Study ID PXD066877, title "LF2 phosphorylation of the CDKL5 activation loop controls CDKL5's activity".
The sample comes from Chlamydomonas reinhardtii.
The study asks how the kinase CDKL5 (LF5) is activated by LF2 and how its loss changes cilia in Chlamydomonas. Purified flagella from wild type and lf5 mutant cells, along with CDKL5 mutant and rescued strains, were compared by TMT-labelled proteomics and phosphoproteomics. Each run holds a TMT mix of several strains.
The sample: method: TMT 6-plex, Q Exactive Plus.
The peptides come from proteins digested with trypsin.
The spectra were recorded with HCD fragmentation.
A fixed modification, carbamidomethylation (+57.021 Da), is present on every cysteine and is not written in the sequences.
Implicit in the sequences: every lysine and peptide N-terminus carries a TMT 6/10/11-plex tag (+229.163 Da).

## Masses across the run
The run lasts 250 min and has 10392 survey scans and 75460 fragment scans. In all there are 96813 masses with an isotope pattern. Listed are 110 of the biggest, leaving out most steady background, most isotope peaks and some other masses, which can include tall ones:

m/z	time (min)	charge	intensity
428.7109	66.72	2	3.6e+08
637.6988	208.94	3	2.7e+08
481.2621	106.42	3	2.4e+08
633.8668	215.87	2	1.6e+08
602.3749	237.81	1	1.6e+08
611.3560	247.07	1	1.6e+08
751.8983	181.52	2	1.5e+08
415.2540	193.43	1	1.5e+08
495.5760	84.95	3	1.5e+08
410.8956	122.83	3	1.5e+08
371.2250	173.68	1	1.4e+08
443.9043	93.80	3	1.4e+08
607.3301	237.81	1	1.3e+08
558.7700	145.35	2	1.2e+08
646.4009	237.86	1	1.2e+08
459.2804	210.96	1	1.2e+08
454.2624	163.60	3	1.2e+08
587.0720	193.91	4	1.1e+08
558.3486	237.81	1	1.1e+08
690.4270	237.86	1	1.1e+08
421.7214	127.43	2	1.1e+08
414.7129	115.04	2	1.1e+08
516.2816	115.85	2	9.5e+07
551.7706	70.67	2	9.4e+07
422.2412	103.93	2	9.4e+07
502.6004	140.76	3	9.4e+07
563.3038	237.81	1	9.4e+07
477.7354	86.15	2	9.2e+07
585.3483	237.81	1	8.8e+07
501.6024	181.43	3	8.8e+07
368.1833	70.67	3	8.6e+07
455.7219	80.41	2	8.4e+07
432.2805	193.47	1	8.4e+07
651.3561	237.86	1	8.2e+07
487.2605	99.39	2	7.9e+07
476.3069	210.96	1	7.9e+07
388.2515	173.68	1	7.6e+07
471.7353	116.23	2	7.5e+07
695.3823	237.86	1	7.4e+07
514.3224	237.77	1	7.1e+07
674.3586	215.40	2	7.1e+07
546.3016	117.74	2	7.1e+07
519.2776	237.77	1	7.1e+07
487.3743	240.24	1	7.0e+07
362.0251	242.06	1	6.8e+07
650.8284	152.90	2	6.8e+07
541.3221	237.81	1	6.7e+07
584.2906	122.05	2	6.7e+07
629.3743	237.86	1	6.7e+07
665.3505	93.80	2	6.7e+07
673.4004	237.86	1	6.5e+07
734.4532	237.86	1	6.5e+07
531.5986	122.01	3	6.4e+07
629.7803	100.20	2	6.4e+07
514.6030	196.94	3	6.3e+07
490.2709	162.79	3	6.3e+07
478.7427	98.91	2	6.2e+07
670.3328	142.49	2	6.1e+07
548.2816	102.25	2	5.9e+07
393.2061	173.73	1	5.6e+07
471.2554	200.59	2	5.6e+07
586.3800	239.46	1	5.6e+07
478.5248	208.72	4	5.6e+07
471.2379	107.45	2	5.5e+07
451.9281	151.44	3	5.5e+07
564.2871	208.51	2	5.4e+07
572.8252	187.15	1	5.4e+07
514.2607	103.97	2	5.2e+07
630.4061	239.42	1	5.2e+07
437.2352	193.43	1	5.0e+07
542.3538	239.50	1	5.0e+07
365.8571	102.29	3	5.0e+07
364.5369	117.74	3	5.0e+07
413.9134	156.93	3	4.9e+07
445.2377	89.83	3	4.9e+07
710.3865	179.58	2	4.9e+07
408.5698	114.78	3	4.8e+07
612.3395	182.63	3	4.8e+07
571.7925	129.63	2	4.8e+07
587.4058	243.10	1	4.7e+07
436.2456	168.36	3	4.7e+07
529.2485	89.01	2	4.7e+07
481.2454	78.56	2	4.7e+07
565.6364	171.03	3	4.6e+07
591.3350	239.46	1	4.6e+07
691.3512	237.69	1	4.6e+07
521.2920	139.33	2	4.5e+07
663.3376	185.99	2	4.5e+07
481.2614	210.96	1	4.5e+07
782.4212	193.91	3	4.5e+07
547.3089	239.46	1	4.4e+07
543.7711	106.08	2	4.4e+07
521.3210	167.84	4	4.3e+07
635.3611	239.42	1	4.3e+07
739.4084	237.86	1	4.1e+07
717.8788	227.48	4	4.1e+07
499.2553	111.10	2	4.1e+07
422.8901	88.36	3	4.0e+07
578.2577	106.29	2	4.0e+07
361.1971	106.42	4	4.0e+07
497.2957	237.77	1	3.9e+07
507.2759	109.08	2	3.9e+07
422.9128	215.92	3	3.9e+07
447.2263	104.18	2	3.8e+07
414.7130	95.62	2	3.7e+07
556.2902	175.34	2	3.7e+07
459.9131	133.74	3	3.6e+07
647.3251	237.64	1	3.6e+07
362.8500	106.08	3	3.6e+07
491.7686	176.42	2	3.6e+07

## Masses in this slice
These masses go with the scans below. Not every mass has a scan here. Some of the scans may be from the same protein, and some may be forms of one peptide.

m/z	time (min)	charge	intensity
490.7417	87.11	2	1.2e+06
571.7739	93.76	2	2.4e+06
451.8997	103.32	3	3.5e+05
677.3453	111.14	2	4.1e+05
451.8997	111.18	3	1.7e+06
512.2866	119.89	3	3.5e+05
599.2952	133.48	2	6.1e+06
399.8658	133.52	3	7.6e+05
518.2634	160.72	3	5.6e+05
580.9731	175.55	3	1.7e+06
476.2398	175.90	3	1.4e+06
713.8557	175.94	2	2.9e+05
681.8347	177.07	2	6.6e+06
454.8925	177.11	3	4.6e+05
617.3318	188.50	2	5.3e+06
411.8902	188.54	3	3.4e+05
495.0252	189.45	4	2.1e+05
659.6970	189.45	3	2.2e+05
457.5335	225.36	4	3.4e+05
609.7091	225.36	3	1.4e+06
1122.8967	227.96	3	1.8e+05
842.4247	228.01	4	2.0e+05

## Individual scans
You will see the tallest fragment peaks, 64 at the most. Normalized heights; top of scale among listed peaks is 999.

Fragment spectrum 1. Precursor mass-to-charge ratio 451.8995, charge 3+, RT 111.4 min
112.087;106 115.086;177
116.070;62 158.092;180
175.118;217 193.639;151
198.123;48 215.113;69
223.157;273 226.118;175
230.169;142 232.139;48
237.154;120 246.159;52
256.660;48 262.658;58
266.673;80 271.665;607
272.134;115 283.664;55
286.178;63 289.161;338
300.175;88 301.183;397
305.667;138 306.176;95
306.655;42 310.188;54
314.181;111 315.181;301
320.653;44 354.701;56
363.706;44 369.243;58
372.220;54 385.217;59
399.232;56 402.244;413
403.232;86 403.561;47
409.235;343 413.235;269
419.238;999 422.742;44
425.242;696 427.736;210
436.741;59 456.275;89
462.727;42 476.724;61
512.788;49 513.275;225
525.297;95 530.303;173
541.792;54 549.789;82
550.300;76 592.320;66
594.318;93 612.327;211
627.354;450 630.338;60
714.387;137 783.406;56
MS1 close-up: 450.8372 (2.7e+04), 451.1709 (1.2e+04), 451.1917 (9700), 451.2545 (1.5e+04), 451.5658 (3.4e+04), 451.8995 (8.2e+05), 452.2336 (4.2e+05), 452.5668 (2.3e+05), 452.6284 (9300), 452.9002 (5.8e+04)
Best hit: RSS(+79.97)SPQLGGR
Conf.: 95%
From: Cilia- and flagella-associated protein 74 (CFAP74, D4P3R7)
Fragment matches:
| m/z | ion |
|---|---|
| 112.087 | imm R-NH3 |
| 158.092 | y1-NH3 |
| 175.118 | y1 |
| 193.639 | b1^2 |
| 198.123 | PQ-CO internal |
| 215.113 | y2-NH3 |
| 226.118 | PQ internal |
| 230.169 | cleaved tag |
| 232.139 | y2 |
| 237.154 | b2^2 |
| 271.665 | b3-H3PO4^2 |
| 272.134 | y3-NH3 |
| 289.161 | y3 |
| 305.667 | y6-NH3^2 |
| 314.181 | y6^2 |
| 315.181 | b4-H3PO4^2 |
| 320.653 | b3^2 |
| 363.706 | b5-H3PO4^2 |
| 385.217 | y4-NH3 |
| 402.244 | y4 |
| 419.238 | prec-H3PO4^3 |
| 427.736 | b6-H3PO4^2 |
| 456.275 | b2-NH3 |
| 476.724 | b6^2 |
| 512.788 | b8-H3PO4^2 |
| 513.275 | y5-NH3 |
| 530.303 | y5 |
| 627.354 | y6 |
| 714.387 | y7 |
| 783.406 | y8-H3PO4 |

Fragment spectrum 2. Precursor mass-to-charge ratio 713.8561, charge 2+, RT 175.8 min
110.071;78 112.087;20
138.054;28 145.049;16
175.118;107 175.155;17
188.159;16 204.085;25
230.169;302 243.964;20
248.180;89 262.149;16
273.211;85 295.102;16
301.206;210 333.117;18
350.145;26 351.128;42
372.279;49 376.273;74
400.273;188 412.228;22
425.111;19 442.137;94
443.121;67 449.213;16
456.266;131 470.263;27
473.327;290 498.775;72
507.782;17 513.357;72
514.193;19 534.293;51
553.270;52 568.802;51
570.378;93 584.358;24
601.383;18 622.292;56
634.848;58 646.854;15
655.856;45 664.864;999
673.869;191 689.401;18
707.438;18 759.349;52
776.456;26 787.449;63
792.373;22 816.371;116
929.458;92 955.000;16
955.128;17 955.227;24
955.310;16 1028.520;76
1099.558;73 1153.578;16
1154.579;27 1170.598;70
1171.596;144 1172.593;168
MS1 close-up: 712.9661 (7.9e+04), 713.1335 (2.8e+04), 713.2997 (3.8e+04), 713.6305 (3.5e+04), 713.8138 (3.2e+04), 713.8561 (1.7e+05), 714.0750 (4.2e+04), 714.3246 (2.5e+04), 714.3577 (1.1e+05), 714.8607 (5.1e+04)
Best hit: AVLGHS(+79.97)YGASR
Conf.: 99%
From: Cilia- and flagella-associated protein 77 (CFAP77, A8IB22)
Fragment matches:
| m/z | ion |
|---|---|
| 110.071 | imm H |
| 112.087 | imm R-NH3 |
| 175.118 | y1 |
| 230.169 | cleaved tag |
| 262.149 | y2 |
| 273.211 | a1 |
| 301.206 | b1 |
| 372.279 | a2 |
| 400.273 | b2 |
| 470.263 | b7-H3PO4^2 |
| 498.775 | b8-H3PO4^2 |
| 513.357 | b3 |
| 534.293 | b9-H3PO4^2 |
| 553.270 | y5 |
| 570.378 | b4 |
| 622.292 | y6-H3PO4 |
| 664.864 | prec-H3PO4^2 |
| 707.438 | b5 |
| 759.349 | y7-H3PO4 |
| 776.456 | b6-H3PO4 |
| 816.371 | y8-H3PO4 |
| 929.458 | y9-H3PO4 |
| 1028.520 | y10-H3PO4 |

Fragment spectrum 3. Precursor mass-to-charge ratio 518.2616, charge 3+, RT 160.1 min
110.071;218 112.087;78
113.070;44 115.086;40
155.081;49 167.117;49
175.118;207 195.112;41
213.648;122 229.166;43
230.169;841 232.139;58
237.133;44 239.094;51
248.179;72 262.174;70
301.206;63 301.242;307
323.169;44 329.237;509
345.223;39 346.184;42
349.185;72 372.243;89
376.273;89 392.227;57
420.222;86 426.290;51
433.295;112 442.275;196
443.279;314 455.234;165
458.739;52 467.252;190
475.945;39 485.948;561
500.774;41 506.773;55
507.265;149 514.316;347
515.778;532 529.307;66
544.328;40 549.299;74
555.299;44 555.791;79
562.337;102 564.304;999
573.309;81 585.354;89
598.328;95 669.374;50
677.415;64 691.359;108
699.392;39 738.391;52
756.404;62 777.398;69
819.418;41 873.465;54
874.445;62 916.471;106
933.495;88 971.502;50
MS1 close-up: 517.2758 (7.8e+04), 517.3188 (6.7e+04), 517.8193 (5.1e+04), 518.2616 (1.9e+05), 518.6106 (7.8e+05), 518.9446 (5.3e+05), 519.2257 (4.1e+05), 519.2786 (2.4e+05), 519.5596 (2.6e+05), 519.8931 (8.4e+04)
Best hit: AAAAANGTS(+79.97)SPGIR
Conf.: 75%
Alternatives: AAAAANGT(+79.97)SSPGIR (confidence 15%); AAAAANGTSS(+79.97)PGIR (confidence 10%)
From: Cilia- and flagella-associated protein 74 (CFAP74, D4P3R7)
Fragment matches (best match):
| m/z | ion |
|---|---|
| 112.087 | imm R-NH3 |
| 175.118 | y1 |
| 230.169 | cleaved tag |
| 301.206 | b1 |
| 345.223 | y3 |
| 372.243 | b2 |
| 442.275 | y4 |
| 443.279 | b3 |
| 514.316 | b4 |
| 529.307 | y5 |
| 585.354 | b5 |
| 598.328 | y6-H3PO4 |
| 699.392 | b6 |

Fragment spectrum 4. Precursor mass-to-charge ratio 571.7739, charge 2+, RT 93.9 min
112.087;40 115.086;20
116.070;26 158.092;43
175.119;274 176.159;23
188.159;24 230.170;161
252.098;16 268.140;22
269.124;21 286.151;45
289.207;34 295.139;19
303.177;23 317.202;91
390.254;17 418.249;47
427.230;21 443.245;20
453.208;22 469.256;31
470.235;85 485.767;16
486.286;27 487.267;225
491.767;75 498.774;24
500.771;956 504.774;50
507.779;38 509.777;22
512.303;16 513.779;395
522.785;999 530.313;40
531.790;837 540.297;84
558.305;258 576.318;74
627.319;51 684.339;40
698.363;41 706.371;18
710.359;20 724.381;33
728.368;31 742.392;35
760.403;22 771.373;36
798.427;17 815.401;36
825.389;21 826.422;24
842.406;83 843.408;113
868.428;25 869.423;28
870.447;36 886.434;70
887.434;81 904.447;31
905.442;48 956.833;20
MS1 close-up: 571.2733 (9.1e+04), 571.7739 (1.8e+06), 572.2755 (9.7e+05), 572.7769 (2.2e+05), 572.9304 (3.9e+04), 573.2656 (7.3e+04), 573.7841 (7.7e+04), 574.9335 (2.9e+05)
Best hit: STSAPS(+79.97)QR
Conf.: 90%
Alternatives: STS(+79.97)APSQR (confidence 5%)
From: Enkurin domain-containing protein (CHLRE_08g359850v5, A0A2K3DGE8)
Fragment matches (best match):
| m/z | ion |
|---|---|
| 112.087 | imm R-NH3 |
| 158.092 | y1-NH3 |
| 175.119 | y1 |
| 230.170 | cleaved tag |
| 286.151 | y2-NH3 |
| 289.207 | a1 |
| 303.177 | y2 |
| 317.202 | b1 |
| 390.254 | a2 |
| 418.249 | b2 |
| 487.267 | b3-H2O |
| 522.785 | prec-H3PO4^2 |
| 558.305 | b4-H2O |
| 576.318 | b4 |
| 627.319 | y6-H3PO4 |
| 728.368 | y7-H3PO4 |
| 742.392 | b6-H3PO4 |
| 870.447 | b7-H3PO4 |

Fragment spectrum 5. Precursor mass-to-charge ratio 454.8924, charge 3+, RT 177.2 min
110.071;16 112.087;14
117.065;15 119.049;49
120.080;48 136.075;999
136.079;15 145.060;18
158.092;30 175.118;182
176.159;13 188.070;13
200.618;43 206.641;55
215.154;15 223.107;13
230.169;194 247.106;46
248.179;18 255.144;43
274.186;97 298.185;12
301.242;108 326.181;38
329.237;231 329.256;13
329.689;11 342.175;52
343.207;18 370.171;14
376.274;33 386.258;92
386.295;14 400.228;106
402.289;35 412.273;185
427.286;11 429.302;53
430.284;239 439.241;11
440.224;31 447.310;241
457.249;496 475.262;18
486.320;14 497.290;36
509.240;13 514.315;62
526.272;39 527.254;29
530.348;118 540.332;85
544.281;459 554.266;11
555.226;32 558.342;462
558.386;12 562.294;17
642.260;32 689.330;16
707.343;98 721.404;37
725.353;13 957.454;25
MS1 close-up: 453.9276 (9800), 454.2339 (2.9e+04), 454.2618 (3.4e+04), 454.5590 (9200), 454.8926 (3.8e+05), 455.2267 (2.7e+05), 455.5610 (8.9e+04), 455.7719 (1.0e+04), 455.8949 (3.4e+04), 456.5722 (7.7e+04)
Best hit: VTQYSGGS(+79.97)VR
Conf.: 99%
From: Cilia- and flagella-associated protein 77 (CFAP77, A8IB22)
Fragment matches:
| m/z | ion |
|---|---|
| 112.087 | imm R-NH3 |
| 117.065 | SG-CO internal |
| 136.075 | imm Y |
| 145.060 | SG internal |
| 158.092 | y1-NH3 |
| 175.118 | y1 |
| 200.618 | y4-H3PO4^2 |
| 230.169 | cleaved tag |
| 274.186 | y2 |
| 301.242 | a1 |
| 329.237 | b1 |
| 343.207 | y3-H3PO4 |
| 400.228 | y4-H3PO4 |
| 402.289 | a2 |
| 412.273 | b2-H2O |
| 430.284 | b2 |
| 457.249 | y5-H3PO4 |
| 530.348 | a3 |
| 540.332 | b3-H2O |
| 544.281 | y6-H3PO4 |
| 555.226 | y5 |
| 558.342 | b3 |
| 642.260 | y6 |
| 707.343 | y7-H3PO4 |
| 721.404 | b4 |

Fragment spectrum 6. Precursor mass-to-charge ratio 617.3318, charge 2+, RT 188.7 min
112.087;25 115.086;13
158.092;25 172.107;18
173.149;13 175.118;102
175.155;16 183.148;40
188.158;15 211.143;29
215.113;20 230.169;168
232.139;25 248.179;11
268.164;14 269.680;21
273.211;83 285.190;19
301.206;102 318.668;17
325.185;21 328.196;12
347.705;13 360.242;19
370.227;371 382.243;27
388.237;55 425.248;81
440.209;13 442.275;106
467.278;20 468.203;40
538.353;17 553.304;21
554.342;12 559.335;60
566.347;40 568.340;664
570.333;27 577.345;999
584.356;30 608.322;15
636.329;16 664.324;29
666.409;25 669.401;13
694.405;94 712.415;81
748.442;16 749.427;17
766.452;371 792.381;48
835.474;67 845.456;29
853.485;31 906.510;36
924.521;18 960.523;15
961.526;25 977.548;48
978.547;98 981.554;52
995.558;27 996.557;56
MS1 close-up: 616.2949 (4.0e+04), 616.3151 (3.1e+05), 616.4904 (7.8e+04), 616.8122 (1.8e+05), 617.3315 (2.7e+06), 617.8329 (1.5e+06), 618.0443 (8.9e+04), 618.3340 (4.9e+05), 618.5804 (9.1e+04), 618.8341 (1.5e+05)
Best hit: AS(+79.97)PVQPLGR
Conf.: 99%
From: Cilia- and flagella-associated protein 74 (CFAP74, D4P3R7)
Fragment matches:
| m/z | ion |
|---|---|
| 112.087 | imm R-NH3 |
| 158.092 | y1-NH3 |
| 175.118 | y1 |
| 183.148 | PL-CO internal |
| 211.143 | PL internal |
| 215.113 | y2-NH3 |
| 230.169 | cleaved tag |
| 232.139 | y2 |
| 268.164 | PLG internal |
| 273.211 | a1 |
| 301.206 | b1 |
| 325.185 | PVQ internal |
| 328.196 | y3-NH3 |
| 370.227 | b2-H3PO4 |
| 425.248 | y4-NH3 |
| 440.209 | a2 |
| 442.275 | y4 |
| 467.278 | b3-H3PO4 |
| 468.203 | b2 |
| 553.304 | y5-NH3 |
| 566.347 | b4-H3PO4 |
| 568.340 | prec-H3PO4^2 |
| 570.333 | y5 |
| 608.322 | prec-H2O^2 |
| 636.329 | a4 |
| 664.324 | b4 |
| 669.401 | y6 |
| 694.405 | b5-H3PO4 |
| 749.427 | y7-NH3 |
| 766.452 | y7 |
| 792.381 | b5 |
| 835.474 | y8-H3PO4 |

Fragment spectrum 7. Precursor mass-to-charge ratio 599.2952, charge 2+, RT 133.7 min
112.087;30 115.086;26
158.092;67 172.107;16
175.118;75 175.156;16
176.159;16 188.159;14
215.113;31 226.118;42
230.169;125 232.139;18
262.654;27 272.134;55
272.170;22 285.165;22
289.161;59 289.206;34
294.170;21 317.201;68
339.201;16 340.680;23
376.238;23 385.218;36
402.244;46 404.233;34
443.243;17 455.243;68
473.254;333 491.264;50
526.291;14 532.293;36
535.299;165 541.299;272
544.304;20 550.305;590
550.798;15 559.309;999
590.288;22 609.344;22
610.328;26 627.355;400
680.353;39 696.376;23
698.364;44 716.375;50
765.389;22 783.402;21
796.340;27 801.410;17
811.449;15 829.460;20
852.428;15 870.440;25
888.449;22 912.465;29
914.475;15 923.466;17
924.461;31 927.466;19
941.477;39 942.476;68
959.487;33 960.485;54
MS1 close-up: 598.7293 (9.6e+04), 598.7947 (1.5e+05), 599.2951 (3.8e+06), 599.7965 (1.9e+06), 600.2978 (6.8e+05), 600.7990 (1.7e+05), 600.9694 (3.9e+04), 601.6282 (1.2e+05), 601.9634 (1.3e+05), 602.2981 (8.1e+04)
Compared with scan 1, the neutral mass is about 156.10 Da lighter. The peaks in common include that scan's y1, y2, y3, y4 and y6.
Best hit: SSS(+79.97)PQLGGR
Conf.: 99%
From: Cilia- and flagella-associated protein 74 (CFAP74, D4P3R7)
Fragment matches:
| m/z | ion |
|---|---|
| 112.087 | imm R-NH3 |
| 158.092 | y1-NH3 |
| 175.118 | y1 |
| 215.113 | y2-NH3 |
| 226.118 | PQ internal |
| 230.169 | cleaved tag |
| 232.139 | y2 |
| 272.134 | y3-NH3 |
| 289.161 | y3 |
| 289.206 | a1 |
| 317.201 | b1 |
| 339.201 | PQL internal |
| 376.238 | a2 |
| 385.218 | y4-NH3 |
| 402.244 | y4 |
| 404.233 | b2 |
| 473.254 | b3-H3PO4 |
| 550.305 | prec-H3PO4^2 |
| 590.288 | prec-H2O^2 |
| 610.328 | y6-NH3 |
| 627.355 | y6 |
| 696.376 | y7-H3PO4 |
| 698.364 | b5-H3PO4 |
| 783.402 | y8-H3PO4 |
| 796.340 | b5 |
| 811.449 | b6-H3PO4 |

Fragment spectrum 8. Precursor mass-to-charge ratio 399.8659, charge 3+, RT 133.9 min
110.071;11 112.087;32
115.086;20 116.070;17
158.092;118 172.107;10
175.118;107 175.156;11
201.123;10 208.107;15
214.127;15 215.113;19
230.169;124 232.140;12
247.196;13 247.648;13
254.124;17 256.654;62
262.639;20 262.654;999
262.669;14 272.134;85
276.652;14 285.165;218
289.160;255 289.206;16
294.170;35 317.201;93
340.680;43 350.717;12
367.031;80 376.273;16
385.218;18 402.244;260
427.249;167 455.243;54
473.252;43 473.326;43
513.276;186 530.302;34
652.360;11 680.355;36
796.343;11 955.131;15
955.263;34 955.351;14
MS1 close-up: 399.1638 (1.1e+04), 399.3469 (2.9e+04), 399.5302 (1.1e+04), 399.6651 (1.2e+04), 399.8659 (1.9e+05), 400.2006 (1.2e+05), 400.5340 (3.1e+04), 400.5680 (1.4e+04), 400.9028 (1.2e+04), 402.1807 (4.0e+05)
Same neutral mass as scan 7, in a different charge state and at about the same time. Shared peaks include scan 7's b1, b5, y1, y2, y3 and y4.
Best hit: SSS(+79.97)PQLGGR
Conf.: 65%
Alternatives: SS(+79.97)SPQLGGR (confidence 30%)
From: Cilia- and flagella-associated protein 74 (CFAP74, D4P3R7)
Fragment matches (best match):
| m/z | ion |
|---|---|
| 112.087 | imm R-NH3 |
| 158.092 | y1-NH3 |
| 175.118 | y1 |
| 214.127 | y2-H2O |
| 215.113 | y2-NH3 |
| 230.169 | cleaved tag |
| 232.140 | y2 |
| 272.134 | y3-NH3 |
| 289.160 | y3 |
| 289.206 | a1 |
| 317.201 | b1 |
| 385.218 | y4-NH3 |
| 402.244 | y4 |
| 473.252 | b3-H3PO4 |
| 513.276 | y5-NH3 |
| 530.302 | y5 |
| 796.343 | b5 |

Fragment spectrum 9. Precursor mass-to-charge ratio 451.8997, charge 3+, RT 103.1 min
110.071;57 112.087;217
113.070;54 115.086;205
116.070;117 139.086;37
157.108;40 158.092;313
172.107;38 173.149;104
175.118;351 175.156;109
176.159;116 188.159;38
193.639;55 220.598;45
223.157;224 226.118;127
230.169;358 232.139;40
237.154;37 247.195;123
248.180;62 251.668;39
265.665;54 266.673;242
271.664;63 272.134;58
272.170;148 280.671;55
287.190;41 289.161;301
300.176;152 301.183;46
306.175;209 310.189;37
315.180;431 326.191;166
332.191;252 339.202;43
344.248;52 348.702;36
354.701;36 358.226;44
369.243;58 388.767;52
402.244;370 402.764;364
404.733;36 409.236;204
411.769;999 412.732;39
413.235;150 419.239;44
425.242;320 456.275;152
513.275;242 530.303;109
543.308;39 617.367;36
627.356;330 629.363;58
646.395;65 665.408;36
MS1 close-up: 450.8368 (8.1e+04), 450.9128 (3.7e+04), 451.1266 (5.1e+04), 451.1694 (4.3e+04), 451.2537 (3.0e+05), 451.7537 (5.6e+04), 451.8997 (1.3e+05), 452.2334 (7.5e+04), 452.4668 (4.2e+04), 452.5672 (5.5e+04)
Same precursor as scan 1, but 8 min earlier. A modification may sit on another residue here, which would move the fragments between the two sites. The peaks in common include scan 1's b1^2, b2^2, y1, y2, y3, y4, y5 and y6.
Best hit: RSSS(+79.97)PQLGGR
Conf.: 80%
Alternatives: RSS(+79.97)SPQLGGR (confidence 15%)
From: Cilia- and flagella-associated protein 74 (CFAP74, D4P3R7)
Fragment matches (best match):
| m/z | ion |
|---|---|
| 112.087 | imm R-NH3 |
| 157.108 | y1-H2O |
| 158.092 | y1-NH3 |
| 175.118 | y1 |
| 193.639 | b1^2 |
| 230.169 | cleaved tag |
| 232.139 | y2 |
| 237.154 | b2^2 |
| 271.664 | b3-H2O^2 |
| 272.134 | y3-NH3 |
| 280.671 | b3^2 |
| 289.161 | y3 |
| 315.180 | b4-H3PO4^2 |
| 339.202 | PQL internal |
| 402.244 | y4 |
| 419.239 | prec-H3PO4^3 |
| 456.275 | b2-NH3 |
| 513.275 | y5-NH3 |
| 530.303 | y5 |
| 543.308 | b3-NH3 |
| 627.356 | y6 |

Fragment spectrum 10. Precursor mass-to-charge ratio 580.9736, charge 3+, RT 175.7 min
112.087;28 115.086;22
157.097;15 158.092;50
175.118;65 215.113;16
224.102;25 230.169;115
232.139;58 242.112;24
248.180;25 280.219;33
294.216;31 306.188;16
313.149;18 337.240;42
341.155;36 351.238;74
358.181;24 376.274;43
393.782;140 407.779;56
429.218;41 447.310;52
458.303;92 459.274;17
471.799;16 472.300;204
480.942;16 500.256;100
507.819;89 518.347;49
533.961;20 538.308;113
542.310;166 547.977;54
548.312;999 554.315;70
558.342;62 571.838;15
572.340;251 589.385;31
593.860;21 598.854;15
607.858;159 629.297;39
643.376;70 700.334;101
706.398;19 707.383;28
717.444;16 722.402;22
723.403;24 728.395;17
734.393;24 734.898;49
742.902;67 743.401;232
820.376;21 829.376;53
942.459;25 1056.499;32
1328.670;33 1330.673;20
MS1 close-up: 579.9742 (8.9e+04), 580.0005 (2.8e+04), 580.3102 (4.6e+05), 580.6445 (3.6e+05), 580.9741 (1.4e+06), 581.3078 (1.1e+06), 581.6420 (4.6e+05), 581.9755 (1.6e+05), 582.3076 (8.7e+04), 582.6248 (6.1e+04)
Best hit: KNLEAEAAGS(+79.97)GR
Conf.: 99%
From: Cilia- and flagella-associated protein 77 (CFAP77, A8IB22)
Fragment matches:
| m/z | ion |
|---|---|
| 112.087 | imm R-NH3 |
| 158.092 | y1-NH3 |
| 175.118 | y1 |
| 215.113 | y2-NH3 |
| 230.169 | cleaved tag |
| 232.139 | y2 |
| 294.216 | b1^2 |
| 351.238 | b2^2 |
| 358.181 | y4-H3PO4 |
| 407.779 | b3^2 |
| 429.218 | y5-H3PO4 |
| 472.300 | b4^2 |
| 500.256 | y6-H3PO4 |
| 507.819 | b5^2 |
| 548.312 | prec-H3PO4^3 |
| 572.340 | b6^2 |
| 598.854 | b7-H2O^2 |
| 607.858 | b7^2 |
| 629.297 | y7-H3PO4 |
| 643.376 | b8^2 |
| 700.334 | y8-H3PO4 |
| 706.398 | b10-H3PO4^2 |
| 829.376 | y9-H3PO4 |
| 942.459 | y10-H3PO4 |
| 1056.499 | y11-H3PO4 |

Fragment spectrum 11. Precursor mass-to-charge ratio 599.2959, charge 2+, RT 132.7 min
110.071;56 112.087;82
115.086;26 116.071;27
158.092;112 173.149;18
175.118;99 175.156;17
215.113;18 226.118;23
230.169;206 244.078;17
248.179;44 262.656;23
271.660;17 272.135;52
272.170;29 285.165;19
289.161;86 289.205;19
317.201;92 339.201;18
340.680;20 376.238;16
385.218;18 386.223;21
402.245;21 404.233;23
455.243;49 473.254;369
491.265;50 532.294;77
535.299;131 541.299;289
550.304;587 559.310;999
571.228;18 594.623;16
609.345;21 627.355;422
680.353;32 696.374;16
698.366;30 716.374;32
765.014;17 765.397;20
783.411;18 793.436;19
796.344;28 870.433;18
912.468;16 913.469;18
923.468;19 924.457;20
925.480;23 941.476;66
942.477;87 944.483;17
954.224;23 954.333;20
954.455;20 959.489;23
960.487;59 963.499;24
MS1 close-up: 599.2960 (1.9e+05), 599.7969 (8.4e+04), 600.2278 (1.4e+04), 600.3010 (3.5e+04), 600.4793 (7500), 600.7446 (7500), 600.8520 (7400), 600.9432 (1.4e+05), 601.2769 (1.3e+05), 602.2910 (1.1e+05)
Same precursor as scan 7. Shared peaks include scan 7's b1, b2, b5, y1, y3, y4 and y6.
Best hit: SSS(+79.97)PQLGGR
Conf.: 99%
From: Cilia- and flagella-associated protein 74 (CFAP74, D4P3R7)
Fragment matches:
| m/z | ion |
|---|---|
| 112.087 | imm R-NH3 |
| 158.092 | y1-NH3 |
| 175.118 | y1 |
| 215.113 | y2-NH3 |
| 226.118 | PQ internal |
| 230.169 | cleaved tag |
| 272.135 | y3-NH3 |
| 289.161 | y3 |
| 289.205 | a1 |
| 317.201 | b1 |
| 339.201 | PQL internal |
| 376.238 | a2 |
| 385.218 | y4-NH3 |
| 386.223 | b2-H2O |
| 402.245 | y4 |
| 404.233 | b2 |
| 473.254 | b3-H3PO4 |
| 550.304 | prec-H3PO4^2 |
| 571.228 | b3 |
| 627.355 | y6 |
| 696.374 | y7-H3PO4 |
| 698.366 | b5-H3PO4 |
| 783.411 | y8-H3PO4 |
| 796.344 | b5 |

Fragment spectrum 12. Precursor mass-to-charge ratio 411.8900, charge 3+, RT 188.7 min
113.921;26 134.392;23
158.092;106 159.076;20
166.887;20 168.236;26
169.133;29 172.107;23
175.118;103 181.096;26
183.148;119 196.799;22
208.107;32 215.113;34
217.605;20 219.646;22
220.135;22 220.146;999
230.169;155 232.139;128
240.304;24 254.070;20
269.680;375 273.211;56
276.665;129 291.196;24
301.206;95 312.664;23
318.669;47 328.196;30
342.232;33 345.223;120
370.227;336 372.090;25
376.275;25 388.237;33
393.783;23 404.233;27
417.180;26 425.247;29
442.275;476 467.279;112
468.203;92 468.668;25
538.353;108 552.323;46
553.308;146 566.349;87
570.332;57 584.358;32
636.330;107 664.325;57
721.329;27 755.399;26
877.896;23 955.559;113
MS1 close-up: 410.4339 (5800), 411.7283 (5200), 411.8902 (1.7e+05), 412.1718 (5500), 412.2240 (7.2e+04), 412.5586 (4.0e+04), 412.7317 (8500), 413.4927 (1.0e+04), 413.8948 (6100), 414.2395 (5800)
Same neutral mass as scan 6, at another charge and at about the same time. Recurring here: scan 6's b1, b2, b4, y1, y2, y4 and y5.
Best hit: AS(+79.97)PVQPLGR
Conf.: 99%
From: Cilia- and flagella-associated protein 74 (CFAP74, D4P3R7)
Fragment matches:
| m/z | ion |
|---|---|
| 158.092 | y1-NH3 |
| 175.118 | y1 |
| 215.113 | y2-NH3 |
| 230.169 | cleaved tag |
| 232.139 | y2 |
| 273.211 | a1 |
| 301.206 | b1 |
| 328.196 | y3-NH3 |
| 345.223 | y3 |
| 370.227 | b2-H3PO4 |
| 425.247 | y4-NH3 |
| 442.275 | y4 |
| 467.279 | b3-H3PO4 |
| 468.203 | b2 |
| 553.308 | y5-NH3 |
| 566.349 | b4-H3PO4 |
| 570.332 | y5 |
| 636.330 | a4 |
| 664.325 | b4 |

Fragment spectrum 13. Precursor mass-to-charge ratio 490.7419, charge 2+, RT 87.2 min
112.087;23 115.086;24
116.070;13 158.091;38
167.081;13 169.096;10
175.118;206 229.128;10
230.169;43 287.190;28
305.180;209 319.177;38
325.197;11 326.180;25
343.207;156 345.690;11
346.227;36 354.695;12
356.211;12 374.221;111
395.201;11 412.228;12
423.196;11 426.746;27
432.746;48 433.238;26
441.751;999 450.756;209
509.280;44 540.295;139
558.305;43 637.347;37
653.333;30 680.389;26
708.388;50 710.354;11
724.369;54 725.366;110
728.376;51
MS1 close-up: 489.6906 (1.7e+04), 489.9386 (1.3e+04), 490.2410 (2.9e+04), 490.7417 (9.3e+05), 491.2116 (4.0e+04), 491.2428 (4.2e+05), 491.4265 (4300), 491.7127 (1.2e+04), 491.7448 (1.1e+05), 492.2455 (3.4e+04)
Best hit: GSPS(+79.97)PAR
Conf.: 90%
From: Cilia- and flagella-associated protein 74 (CFAP74, D4P3R7)
Fragment matches:
| m/z | ion |
|---|---|
| 112.087 | imm R-NH3 |
| 158.091 | y1-NH3 |
| 169.096 | PA internal |
| 175.118 | y1 |
| 229.128 | y2-NH3 |
| 230.169 | cleaved tag |
| 287.190 | b1 |
| 325.197 | y3-H2O |
| 326.180 | y3-NH3 |
| 343.207 | y3 |
| 346.227 | a2 |
| 356.211 | b2-H2O |
| 374.221 | b2 |
| 412.228 | y4-H3PO4 |
| 441.751 | prec-H3PO4^2 |
| 509.280 | y5-H3PO4 |
| 540.295 | b4-H3PO4 |
| 637.347 | b5-H3PO4 |
| 708.388 | b6-H3PO4 |

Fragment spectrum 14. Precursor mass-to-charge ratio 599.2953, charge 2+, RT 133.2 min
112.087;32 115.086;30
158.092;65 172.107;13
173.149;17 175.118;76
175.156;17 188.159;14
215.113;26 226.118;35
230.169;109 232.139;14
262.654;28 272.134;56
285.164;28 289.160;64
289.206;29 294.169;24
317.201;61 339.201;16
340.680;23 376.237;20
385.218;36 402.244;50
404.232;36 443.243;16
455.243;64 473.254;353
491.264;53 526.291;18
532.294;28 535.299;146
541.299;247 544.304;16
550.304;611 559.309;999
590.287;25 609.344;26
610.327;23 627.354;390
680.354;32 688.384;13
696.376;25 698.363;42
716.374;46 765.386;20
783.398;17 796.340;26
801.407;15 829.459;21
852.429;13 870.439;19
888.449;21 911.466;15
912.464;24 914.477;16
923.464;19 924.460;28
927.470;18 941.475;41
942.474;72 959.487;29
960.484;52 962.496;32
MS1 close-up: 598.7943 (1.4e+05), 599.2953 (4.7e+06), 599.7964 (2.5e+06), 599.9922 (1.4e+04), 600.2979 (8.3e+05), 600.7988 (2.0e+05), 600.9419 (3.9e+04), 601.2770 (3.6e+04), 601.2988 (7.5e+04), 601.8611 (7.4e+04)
Same precursor as scan 7. Shared peaks include scan 7's b1, b2, b5, y1, y2, y3, y4 and y6.
Best hit: SSS(+79.97)PQLGGR
Conf.: 99%
From: Cilia- and flagella-associated protein 74 (CFAP74, D4P3R7)
Fragment matches:
| m/z | ion |
|---|---|
| 112.087 | imm R-NH3 |
| 158.092 | y1-NH3 |
| 175.118 | y1 |
| 215.113 | y2-NH3 |
| 226.118 | PQ internal |
| 230.169 | cleaved tag |
| 232.139 | y2 |
| 272.134 | y3-NH3 |
| 289.160 | y3 |
| 289.206 | a1 |
| 317.201 | b1 |
| 339.201 | PQL internal |
| 376.237 | a2 |
| 385.218 | y4-NH3 |
| 402.244 | y4 |
| 404.232 | b2 |
| 473.254 | b3-H3PO4 |
| 550.304 | prec-H3PO4^2 |
| 590.287 | prec-H2O^2 |
| 610.327 | y6-NH3 |
| 627.354 | y6 |
| 696.376 | y7-H3PO4 |
| 698.363 | b5-H3PO4 |
| 796.340 | b5 |

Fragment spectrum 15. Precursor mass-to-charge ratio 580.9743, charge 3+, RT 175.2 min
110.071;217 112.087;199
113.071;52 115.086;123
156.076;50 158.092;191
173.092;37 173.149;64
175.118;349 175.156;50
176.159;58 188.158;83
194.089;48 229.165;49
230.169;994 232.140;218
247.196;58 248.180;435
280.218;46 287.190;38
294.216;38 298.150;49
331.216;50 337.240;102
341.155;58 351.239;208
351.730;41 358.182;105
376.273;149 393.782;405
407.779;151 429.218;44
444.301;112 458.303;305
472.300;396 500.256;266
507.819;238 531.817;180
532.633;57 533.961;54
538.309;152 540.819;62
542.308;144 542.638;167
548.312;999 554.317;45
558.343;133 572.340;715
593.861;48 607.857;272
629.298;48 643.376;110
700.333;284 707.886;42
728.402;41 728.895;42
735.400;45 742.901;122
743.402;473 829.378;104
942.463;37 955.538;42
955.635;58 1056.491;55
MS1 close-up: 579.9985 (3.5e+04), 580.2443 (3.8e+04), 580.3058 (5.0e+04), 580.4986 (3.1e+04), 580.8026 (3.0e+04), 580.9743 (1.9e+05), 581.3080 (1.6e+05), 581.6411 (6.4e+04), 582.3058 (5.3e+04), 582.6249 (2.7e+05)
The same precursor as scan 10. The peaks in common include that scan's b3^2, b4^2, b5^2, b6^2, b7^2, b8^2, y1 and y2.
Best hit: KNLEAEAAGS(+79.97)GR
Conf.: 99%
From: Cilia- and flagella-associated protein 77 (CFAP77, A8IB22)
Fragment matches:
| m/z | ion |
|---|---|
| 112.087 | imm R-NH3 |
| 158.092 | y1-NH3 |
| 175.118 | y1 |
| 230.169 | cleaved tag |
| 232.140 | y2 |
| 294.216 | b1^2 |
| 351.239 | b2^2 |
| 358.182 | y4-H3PO4 |
| 407.779 | b3^2 |
| 429.218 | y5-H3PO4 |
| 472.300 | b4^2 |
| 500.256 | y6-H3PO4 |
| 507.819 | b5^2 |
| 548.312 | prec-H3PO4^3 |
| 572.340 | b6^2 |
| 607.857 | b7^2 |
| 629.298 | y7-H3PO4 |
| 643.376 | b8^2 |
| 700.333 | y8-H3PO4 |
| 829.378 | y9-H3PO4 |
| 942.463 | y10-H3PO4 |

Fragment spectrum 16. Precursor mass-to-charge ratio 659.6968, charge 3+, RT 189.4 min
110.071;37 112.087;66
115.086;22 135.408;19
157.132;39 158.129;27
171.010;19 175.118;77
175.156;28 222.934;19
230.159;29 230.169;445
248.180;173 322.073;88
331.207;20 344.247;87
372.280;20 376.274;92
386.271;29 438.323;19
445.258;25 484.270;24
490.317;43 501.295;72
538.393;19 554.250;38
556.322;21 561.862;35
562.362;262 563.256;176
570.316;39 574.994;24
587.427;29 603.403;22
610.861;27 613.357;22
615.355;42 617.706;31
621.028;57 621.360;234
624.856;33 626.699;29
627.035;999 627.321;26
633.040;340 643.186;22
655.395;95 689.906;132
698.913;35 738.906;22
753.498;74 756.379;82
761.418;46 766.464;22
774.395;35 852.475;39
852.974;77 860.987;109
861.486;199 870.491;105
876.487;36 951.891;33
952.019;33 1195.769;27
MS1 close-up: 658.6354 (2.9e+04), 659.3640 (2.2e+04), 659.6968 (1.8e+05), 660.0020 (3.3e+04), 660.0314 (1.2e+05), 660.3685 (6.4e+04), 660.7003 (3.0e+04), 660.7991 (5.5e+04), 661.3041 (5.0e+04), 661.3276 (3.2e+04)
Best hit: RDS(+79.97)ADKYINK
Conf.: 99%
From: Enkurin domain-containing protein (CHLRE_08g359850v5, A0A2K3DGE8)
Fragment matches:
| m/z | ion |
|---|---|
| 112.087 | imm R-NH3 |
| 230.169 | cleaved tag |
| 376.274 | y1 |
| 386.271 | b1 |
| 484.270 | b2-NH3 |
| 490.317 | y2 |
| 501.295 | b2 |
| 562.362 | y5^2 |
| 570.316 | b3-H3PO4 |
| 603.403 | y3 |
| 627.035 | prec-H3PO4^3 |
| 655.395 | y7^2 |
| 689.906 | y8-H3PO4^2 |
| 756.379 | b5-H3PO4 |
| 766.464 | y4 |

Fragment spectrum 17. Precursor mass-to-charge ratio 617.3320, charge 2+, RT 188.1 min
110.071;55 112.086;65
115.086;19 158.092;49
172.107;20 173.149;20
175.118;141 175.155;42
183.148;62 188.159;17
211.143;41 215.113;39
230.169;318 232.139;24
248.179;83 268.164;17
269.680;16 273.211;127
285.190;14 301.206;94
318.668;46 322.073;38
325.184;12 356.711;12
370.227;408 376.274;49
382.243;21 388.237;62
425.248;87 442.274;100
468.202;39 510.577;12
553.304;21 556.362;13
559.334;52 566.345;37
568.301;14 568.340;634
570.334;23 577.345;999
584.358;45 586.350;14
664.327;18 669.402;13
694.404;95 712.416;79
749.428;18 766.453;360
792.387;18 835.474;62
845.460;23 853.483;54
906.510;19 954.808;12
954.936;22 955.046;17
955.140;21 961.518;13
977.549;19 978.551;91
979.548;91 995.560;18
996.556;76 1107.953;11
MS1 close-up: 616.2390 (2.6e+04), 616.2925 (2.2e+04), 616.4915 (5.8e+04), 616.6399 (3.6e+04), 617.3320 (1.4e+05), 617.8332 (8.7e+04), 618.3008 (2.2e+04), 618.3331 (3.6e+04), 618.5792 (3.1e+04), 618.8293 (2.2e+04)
Same precursor as scan 6. Shared peaks include that scan's b4, b5, y1, y2, y4, y5, y6 and y7.
Best hit: AS(+79.97)PVQPLGR
Conf.: 99%
From: Cilia- and flagella-associated protein 74 (CFAP74, D4P3R7)
Fragment matches:
| m/z | ion |
|---|---|
| 112.086 | imm R-NH3 |
| 158.092 | y1-NH3 |
| 175.118 | y1 |
| 183.148 | PL-CO internal |
| 211.143 | PL internal |
| 215.113 | y2-NH3 |
| 230.169 | cleaved tag |
| 232.139 | y2 |
| 268.164 | PLG internal |
| 273.211 | a1 |
| 301.206 | b1 |
| 325.184 | PVQ internal |
| 370.227 | b2-H3PO4 |
| 425.248 | y4-NH3 |
| 442.274 | y4 |
| 468.202 | b2 |
| 553.304 | y5-NH3 |
| 566.345 | b4-H3PO4 |
| 568.340 | prec-H3PO4^2 |
| 570.334 | y5 |
| 664.327 | b4 |
| 669.402 | y6 |
| 694.404 | b5-H3PO4 |
| 749.428 | y7-NH3 |
| 766.453 | y7 |
| 792.387 | b5 |
| 835.474 | y8-H3PO4 |

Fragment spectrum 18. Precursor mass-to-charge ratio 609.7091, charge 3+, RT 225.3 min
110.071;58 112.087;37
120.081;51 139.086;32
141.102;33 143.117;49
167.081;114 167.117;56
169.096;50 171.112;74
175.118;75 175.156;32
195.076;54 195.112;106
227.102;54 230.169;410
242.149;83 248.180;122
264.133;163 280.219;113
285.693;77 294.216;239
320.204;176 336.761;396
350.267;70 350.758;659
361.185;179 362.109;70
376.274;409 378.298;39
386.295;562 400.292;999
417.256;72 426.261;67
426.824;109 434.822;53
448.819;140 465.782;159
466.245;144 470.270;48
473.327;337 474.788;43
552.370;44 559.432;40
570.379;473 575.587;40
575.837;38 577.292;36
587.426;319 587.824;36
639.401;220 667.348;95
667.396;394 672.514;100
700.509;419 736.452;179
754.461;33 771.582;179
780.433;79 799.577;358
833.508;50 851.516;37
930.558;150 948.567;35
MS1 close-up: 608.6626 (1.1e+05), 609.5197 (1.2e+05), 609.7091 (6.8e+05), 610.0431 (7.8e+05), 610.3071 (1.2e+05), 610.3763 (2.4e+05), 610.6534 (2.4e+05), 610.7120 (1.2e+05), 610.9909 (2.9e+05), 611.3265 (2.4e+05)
Best hit: KLVPPPS(+79.97)PPK
Conf.: 99%
From: Cilia- and flagella-associated protein 74 (CFAP74, D4P3R7)
Fragment matches:
| m/z | ion |
|---|---|
| 167.117 | PP-CO internal |
| 195.112 | PP internal |
| 230.169 | cleaved tag |
| 285.693 | y3^2 |
| 294.216 | b1^2 |
| 320.204 | y4-H3PO4^2 |
| 350.758 | b2^2 |
| 362.109 | PPS(+79.97) internal |
| 376.274 | y1 |
| 400.292 | b3^2 |
| 417.256 | y6-H3PO4^2 |
| 448.819 | b4^2 |
| 465.782 | y7-H3PO4^2 |
| 466.245 | y6^2 |
| 473.327 | y2 |
| 552.370 | y3-H2O |
| 559.432 | a1 |
| 570.379 | y3 |
| 587.426 | b1 |
| 639.401 | y4-H3PO4 |
| 672.514 | a2 |
| 700.509 | b2 |
| 736.452 | y5-H3PO4 |
| 771.582 | a3 |
| 799.577 | b3 |
| 833.508 | y6-H3PO4 |
| 930.558 | y7-H3PO4 |

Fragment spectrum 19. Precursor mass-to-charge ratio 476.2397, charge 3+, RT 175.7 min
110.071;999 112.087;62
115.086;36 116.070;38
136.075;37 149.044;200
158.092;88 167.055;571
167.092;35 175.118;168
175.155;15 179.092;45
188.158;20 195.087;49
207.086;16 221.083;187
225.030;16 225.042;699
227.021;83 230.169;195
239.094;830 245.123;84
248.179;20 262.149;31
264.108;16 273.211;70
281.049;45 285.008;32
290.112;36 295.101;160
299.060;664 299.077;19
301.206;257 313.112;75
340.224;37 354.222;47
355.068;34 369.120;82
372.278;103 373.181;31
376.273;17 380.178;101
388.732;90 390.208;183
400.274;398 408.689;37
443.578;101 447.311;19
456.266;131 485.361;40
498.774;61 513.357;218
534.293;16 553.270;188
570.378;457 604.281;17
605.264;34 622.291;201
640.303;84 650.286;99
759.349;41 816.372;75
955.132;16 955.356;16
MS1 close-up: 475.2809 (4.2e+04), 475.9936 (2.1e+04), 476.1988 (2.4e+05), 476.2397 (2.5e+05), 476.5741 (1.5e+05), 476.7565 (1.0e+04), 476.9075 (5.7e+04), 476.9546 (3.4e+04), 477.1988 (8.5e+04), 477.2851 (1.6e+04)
Same neutral mass as scan 2, at another charge and at about the same time. The peaks in common include scan 2's b1, b2, b3, b4, y1, y2 and y5.
Best hit: AVLGHS(+79.97)YGASR
Conf.: 99%
From: Cilia- and flagella-associated protein 77 (CFAP77, A8IB22)
Fragment matches:
| m/z | ion |
|---|---|
| 110.071 | imm H |
| 112.087 | imm R-NH3 |
| 136.075 | imm Y |
| 158.092 | y1-NH3 |
| 167.092 | GH-CO internal |
| 175.118 | y1 |
| 195.087 | GH internal |
| 230.169 | cleaved tag |
| 245.123 | y2-NH3 |
| 262.149 | y2 |
| 273.211 | a1 |
| 301.206 | b1 |
| 354.222 | b5^2 |
| 372.278 | a2 |
| 373.181 | y4-NH3 |
| 380.178 | y7-H3PO4^2 |
| 388.732 | b6-H3PO4^2 |
| 390.208 | y4 |
| 400.274 | b2 |
| 408.689 | y8-H3PO4^2 |
| 443.578 | prec-H3PO4^3 |
| 485.361 | a3 |
| 498.774 | b8-H3PO4^2 |
| 513.357 | b3 |
| 534.293 | b9-H3PO4^2 |
| 553.270 | y5 |
| 570.378 | b4 |
| 622.291 | y6-H3PO4 |
| 759.349 | y7-H3PO4 |
| 816.372 | y8-H3PO4 |

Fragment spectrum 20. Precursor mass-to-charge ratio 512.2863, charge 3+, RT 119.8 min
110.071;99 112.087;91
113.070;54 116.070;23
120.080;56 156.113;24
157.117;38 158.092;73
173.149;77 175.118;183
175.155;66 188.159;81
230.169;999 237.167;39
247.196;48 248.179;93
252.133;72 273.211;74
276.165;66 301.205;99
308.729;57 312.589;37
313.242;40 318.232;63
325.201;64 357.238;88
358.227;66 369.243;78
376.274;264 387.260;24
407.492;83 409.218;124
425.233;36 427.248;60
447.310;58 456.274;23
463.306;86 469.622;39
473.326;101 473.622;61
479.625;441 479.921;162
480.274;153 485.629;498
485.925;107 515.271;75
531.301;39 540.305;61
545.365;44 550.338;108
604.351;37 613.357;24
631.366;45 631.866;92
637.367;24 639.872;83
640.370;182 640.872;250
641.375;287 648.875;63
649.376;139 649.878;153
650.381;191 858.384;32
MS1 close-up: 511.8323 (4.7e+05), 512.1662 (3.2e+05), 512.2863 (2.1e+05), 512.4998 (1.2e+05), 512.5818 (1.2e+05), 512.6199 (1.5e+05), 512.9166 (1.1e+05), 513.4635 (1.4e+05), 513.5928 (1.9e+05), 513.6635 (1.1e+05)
Best hit: GKS(+79.97)SSSSK
Conf.: 65%
Alternatives: GKSS(+79.97)SSSK (confidence 10%); another sequence or form (confidence 25%)
From: Cilia- and flagella-associated protein 74 (CFAP74, D4P3R7), if the peptide is right
Fragment matches (best match):
| m/z | ion |
|---|---|
| 230.169 | cleaved tag |
| 357.238 | b3-H3PO4^2 |
| 376.274 | y1 |
| 463.306 | y2 |
| 479.625 | prec-H3PO4^3 |
| 531.301 | b7-H3PO4^2 |
| 550.338 | y3 |
| 637.367 | y4 |

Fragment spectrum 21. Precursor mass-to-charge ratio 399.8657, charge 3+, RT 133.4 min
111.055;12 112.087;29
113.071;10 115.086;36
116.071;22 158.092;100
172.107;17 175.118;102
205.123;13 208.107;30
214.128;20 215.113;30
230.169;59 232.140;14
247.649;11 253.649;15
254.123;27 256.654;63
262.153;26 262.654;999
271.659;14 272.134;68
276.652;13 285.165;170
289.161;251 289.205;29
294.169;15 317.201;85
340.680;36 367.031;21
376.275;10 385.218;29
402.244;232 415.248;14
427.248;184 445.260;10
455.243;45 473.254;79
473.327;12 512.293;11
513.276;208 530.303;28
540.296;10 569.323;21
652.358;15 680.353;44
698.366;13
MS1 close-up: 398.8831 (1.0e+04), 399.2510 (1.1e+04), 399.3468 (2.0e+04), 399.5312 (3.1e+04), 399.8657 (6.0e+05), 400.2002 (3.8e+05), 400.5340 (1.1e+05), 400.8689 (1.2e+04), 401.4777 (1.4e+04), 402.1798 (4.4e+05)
Same neutral mass as scan 7, in a different charge state and at about the same time. Recurring here: scan 7's b1, y1, y2, y3 and y4.
Best hit: SSS(+79.97)PQLGGR
Conf.: 65%
Alternatives: SS(+79.97)SPQLGGR (confidence 35%)
From: Cilia- and flagella-associated protein 74 (CFAP74, D4P3R7)
Fragment matches (best match):
| m/z | ion |
|---|---|
| 112.087 | imm R-NH3 |
| 158.092 | y1-NH3 |
| 175.118 | y1 |
| 214.128 | y2-H2O |
| 215.113 | y2-NH3 |
| 230.169 | cleaved tag |
| 232.140 | y2 |
| 272.134 | y3-NH3 |
| 289.161 | y3 |
| 289.205 | a1 |
| 317.201 | b1 |
| 385.218 | y4-NH3 |
| 402.244 | y4 |
| 473.254 | b3-H3PO4 |
| 513.276 | y5-NH3 |
| 530.303 | y5 |
| 698.366 | b5-H3PO4 |

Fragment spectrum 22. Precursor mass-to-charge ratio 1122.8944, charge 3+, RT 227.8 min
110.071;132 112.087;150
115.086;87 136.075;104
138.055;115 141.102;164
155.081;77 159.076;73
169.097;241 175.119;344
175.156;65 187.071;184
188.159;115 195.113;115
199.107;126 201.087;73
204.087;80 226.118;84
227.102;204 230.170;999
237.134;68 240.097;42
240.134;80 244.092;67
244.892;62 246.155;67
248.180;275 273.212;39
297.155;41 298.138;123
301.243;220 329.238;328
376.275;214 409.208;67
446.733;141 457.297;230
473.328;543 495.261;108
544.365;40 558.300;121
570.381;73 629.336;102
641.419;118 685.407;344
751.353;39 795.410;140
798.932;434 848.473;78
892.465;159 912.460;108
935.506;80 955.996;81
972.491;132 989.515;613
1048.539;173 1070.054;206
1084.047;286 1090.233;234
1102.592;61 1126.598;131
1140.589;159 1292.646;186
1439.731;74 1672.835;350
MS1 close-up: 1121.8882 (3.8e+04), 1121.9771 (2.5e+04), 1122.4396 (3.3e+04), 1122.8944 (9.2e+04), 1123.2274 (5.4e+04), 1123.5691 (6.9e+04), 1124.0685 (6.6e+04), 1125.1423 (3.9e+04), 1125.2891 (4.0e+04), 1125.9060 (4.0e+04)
Best hit: VQIDYSPRPPVDGEQQGALPPPS(+79.97)APNTAR
Conf.: 99%
From: Cilia- and flagella-associated protein 74 (CFAP74, D4P3R7)
Fragment matches:
| m/z | ion |
|---|---|
| 112.087 | imm R-NH3 |
| 136.075 | imm Y |
| 141.102 | AP-CO internal |
| 159.076 | GE-CO internal |
| 169.097 | AP internal |
| 175.119 | y1 |
| 187.071 | GE internal |
| 195.113 | PP internal |
| 230.170 | cleaved tag |
| 246.155 | y2 |
| 301.243 | a1 |
| 329.238 | b1 |
| 409.208 | PPVD internal |
| 446.733 | y9-H3PO4^2 |
| 457.297 | b2 |
| 495.261 | y10-H3PO4^2 |
| 558.300 | y5 |
| 570.381 | b3 |
| 629.336 | y6 |
| 685.407 | b4 |
| 795.410 | y8-H3PO4 |
| 798.932 | b12^2 |
| 848.473 | b5 |
| 892.465 | y9-H3PO4 |
| 935.506 | b6 |
| 955.996 | b15^2 |
| 989.515 | y10-H3PO4 |
| 1048.539 | b17^2 |
| 1084.047 | b18^2 |
| 1090.233 | prec-H3PO4^3 |
| 1102.592 | y11-H3PO4 |
| 1140.589 | b19^2 |
| 1292.646 | y25-H3PO4^2 |
| 1672.835 | y17-H3PO4 |

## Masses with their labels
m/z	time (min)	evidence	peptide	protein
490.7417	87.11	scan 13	GSPS(+79.97)PAR	CFAP74
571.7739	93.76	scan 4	STSAPS(+79.97)QR (site uncertain)	Enkurin domain-containing protein (A0A2K3DGE8)
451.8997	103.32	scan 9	RSSS(+79.97)PQLGGR (site uncertain)	CFAP74
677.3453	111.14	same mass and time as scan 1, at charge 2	RSS(+79.97)SPQLGGR	CFAP74
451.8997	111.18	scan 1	RSS(+79.97)SPQLGGR	CFAP74
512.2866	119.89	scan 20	GKS(+79.97)SSSSK (uncertain)	CFAP74, if the peptide is right
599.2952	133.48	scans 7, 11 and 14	SSS(+79.97)PQLGGR	CFAP74
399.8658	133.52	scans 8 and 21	SSS(+79.97)PQLGGR (site uncertain)	CFAP74
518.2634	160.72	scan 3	AAAAANGTS(+79.97)SPGIR (site uncertain)	CFAP74
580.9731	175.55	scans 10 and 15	KNLEAEAAGS(+79.97)GR	CFAP77
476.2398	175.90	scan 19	AVLGHS(+79.97)YGASR	CFAP77
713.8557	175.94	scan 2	AVLGHS(+79.97)YGASR	CFAP77
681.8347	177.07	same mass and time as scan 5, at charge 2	VTQYSGGS(+79.97)VR	CFAP77
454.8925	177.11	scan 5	VTQYSGGS(+79.97)VR	CFAP77
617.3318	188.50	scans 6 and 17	AS(+79.97)PVQPLGR	CFAP74
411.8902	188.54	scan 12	AS(+79.97)PVQPLGR	CFAP74
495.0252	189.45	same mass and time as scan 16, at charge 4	RDS(+79.97)ADKYINK	Enkurin domain-containing protein (A0A2K3DGE8)
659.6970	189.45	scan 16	RDS(+79.97)ADKYINK	Enkurin domain-containing protein (A0A2K3DGE8)
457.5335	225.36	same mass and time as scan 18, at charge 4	KLVPPPS(+79.97)PPK	CFAP74
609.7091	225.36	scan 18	KLVPPPS(+79.97)PPK	CFAP74
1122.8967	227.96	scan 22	VQIDYSPRPPVDGEQQGALPPPS(+79.97)APNTAR	CFAP74
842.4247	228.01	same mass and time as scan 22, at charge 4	VQIDYSPRPPVDGEQQGALPPPS(+79.97)APNTAR	CFAP74

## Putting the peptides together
- Scans 1, 3, 6, 7, 8, 9, 11, 12, 13, 14, 17, 18, 21 and 22: 7 peptides of Cilia- and flagella-associated protein 74 (CFAP74, D4P3R7). These scans cover residues 63-83, 1173-1201, 1253-1261, 1301-1310 and 1928-1937 of its 1940 residues. Scan 20 may belong here too.
- Scans 2, 5, 10, 15 and 19: 3 peptides of Cilia- and flagella-associated protein 77 (CFAP77, A8IB22). These scans cover residues 185-196, 208-218 and 241-250 of its 270 residues.
- Scans 4 and 16: 2 peptides of Enkurin domain-containing protein (CHLRE_08g359850v5, A0A2K3DGE8). These scans cover residues 147-154 and 188-197 of its 302 residues.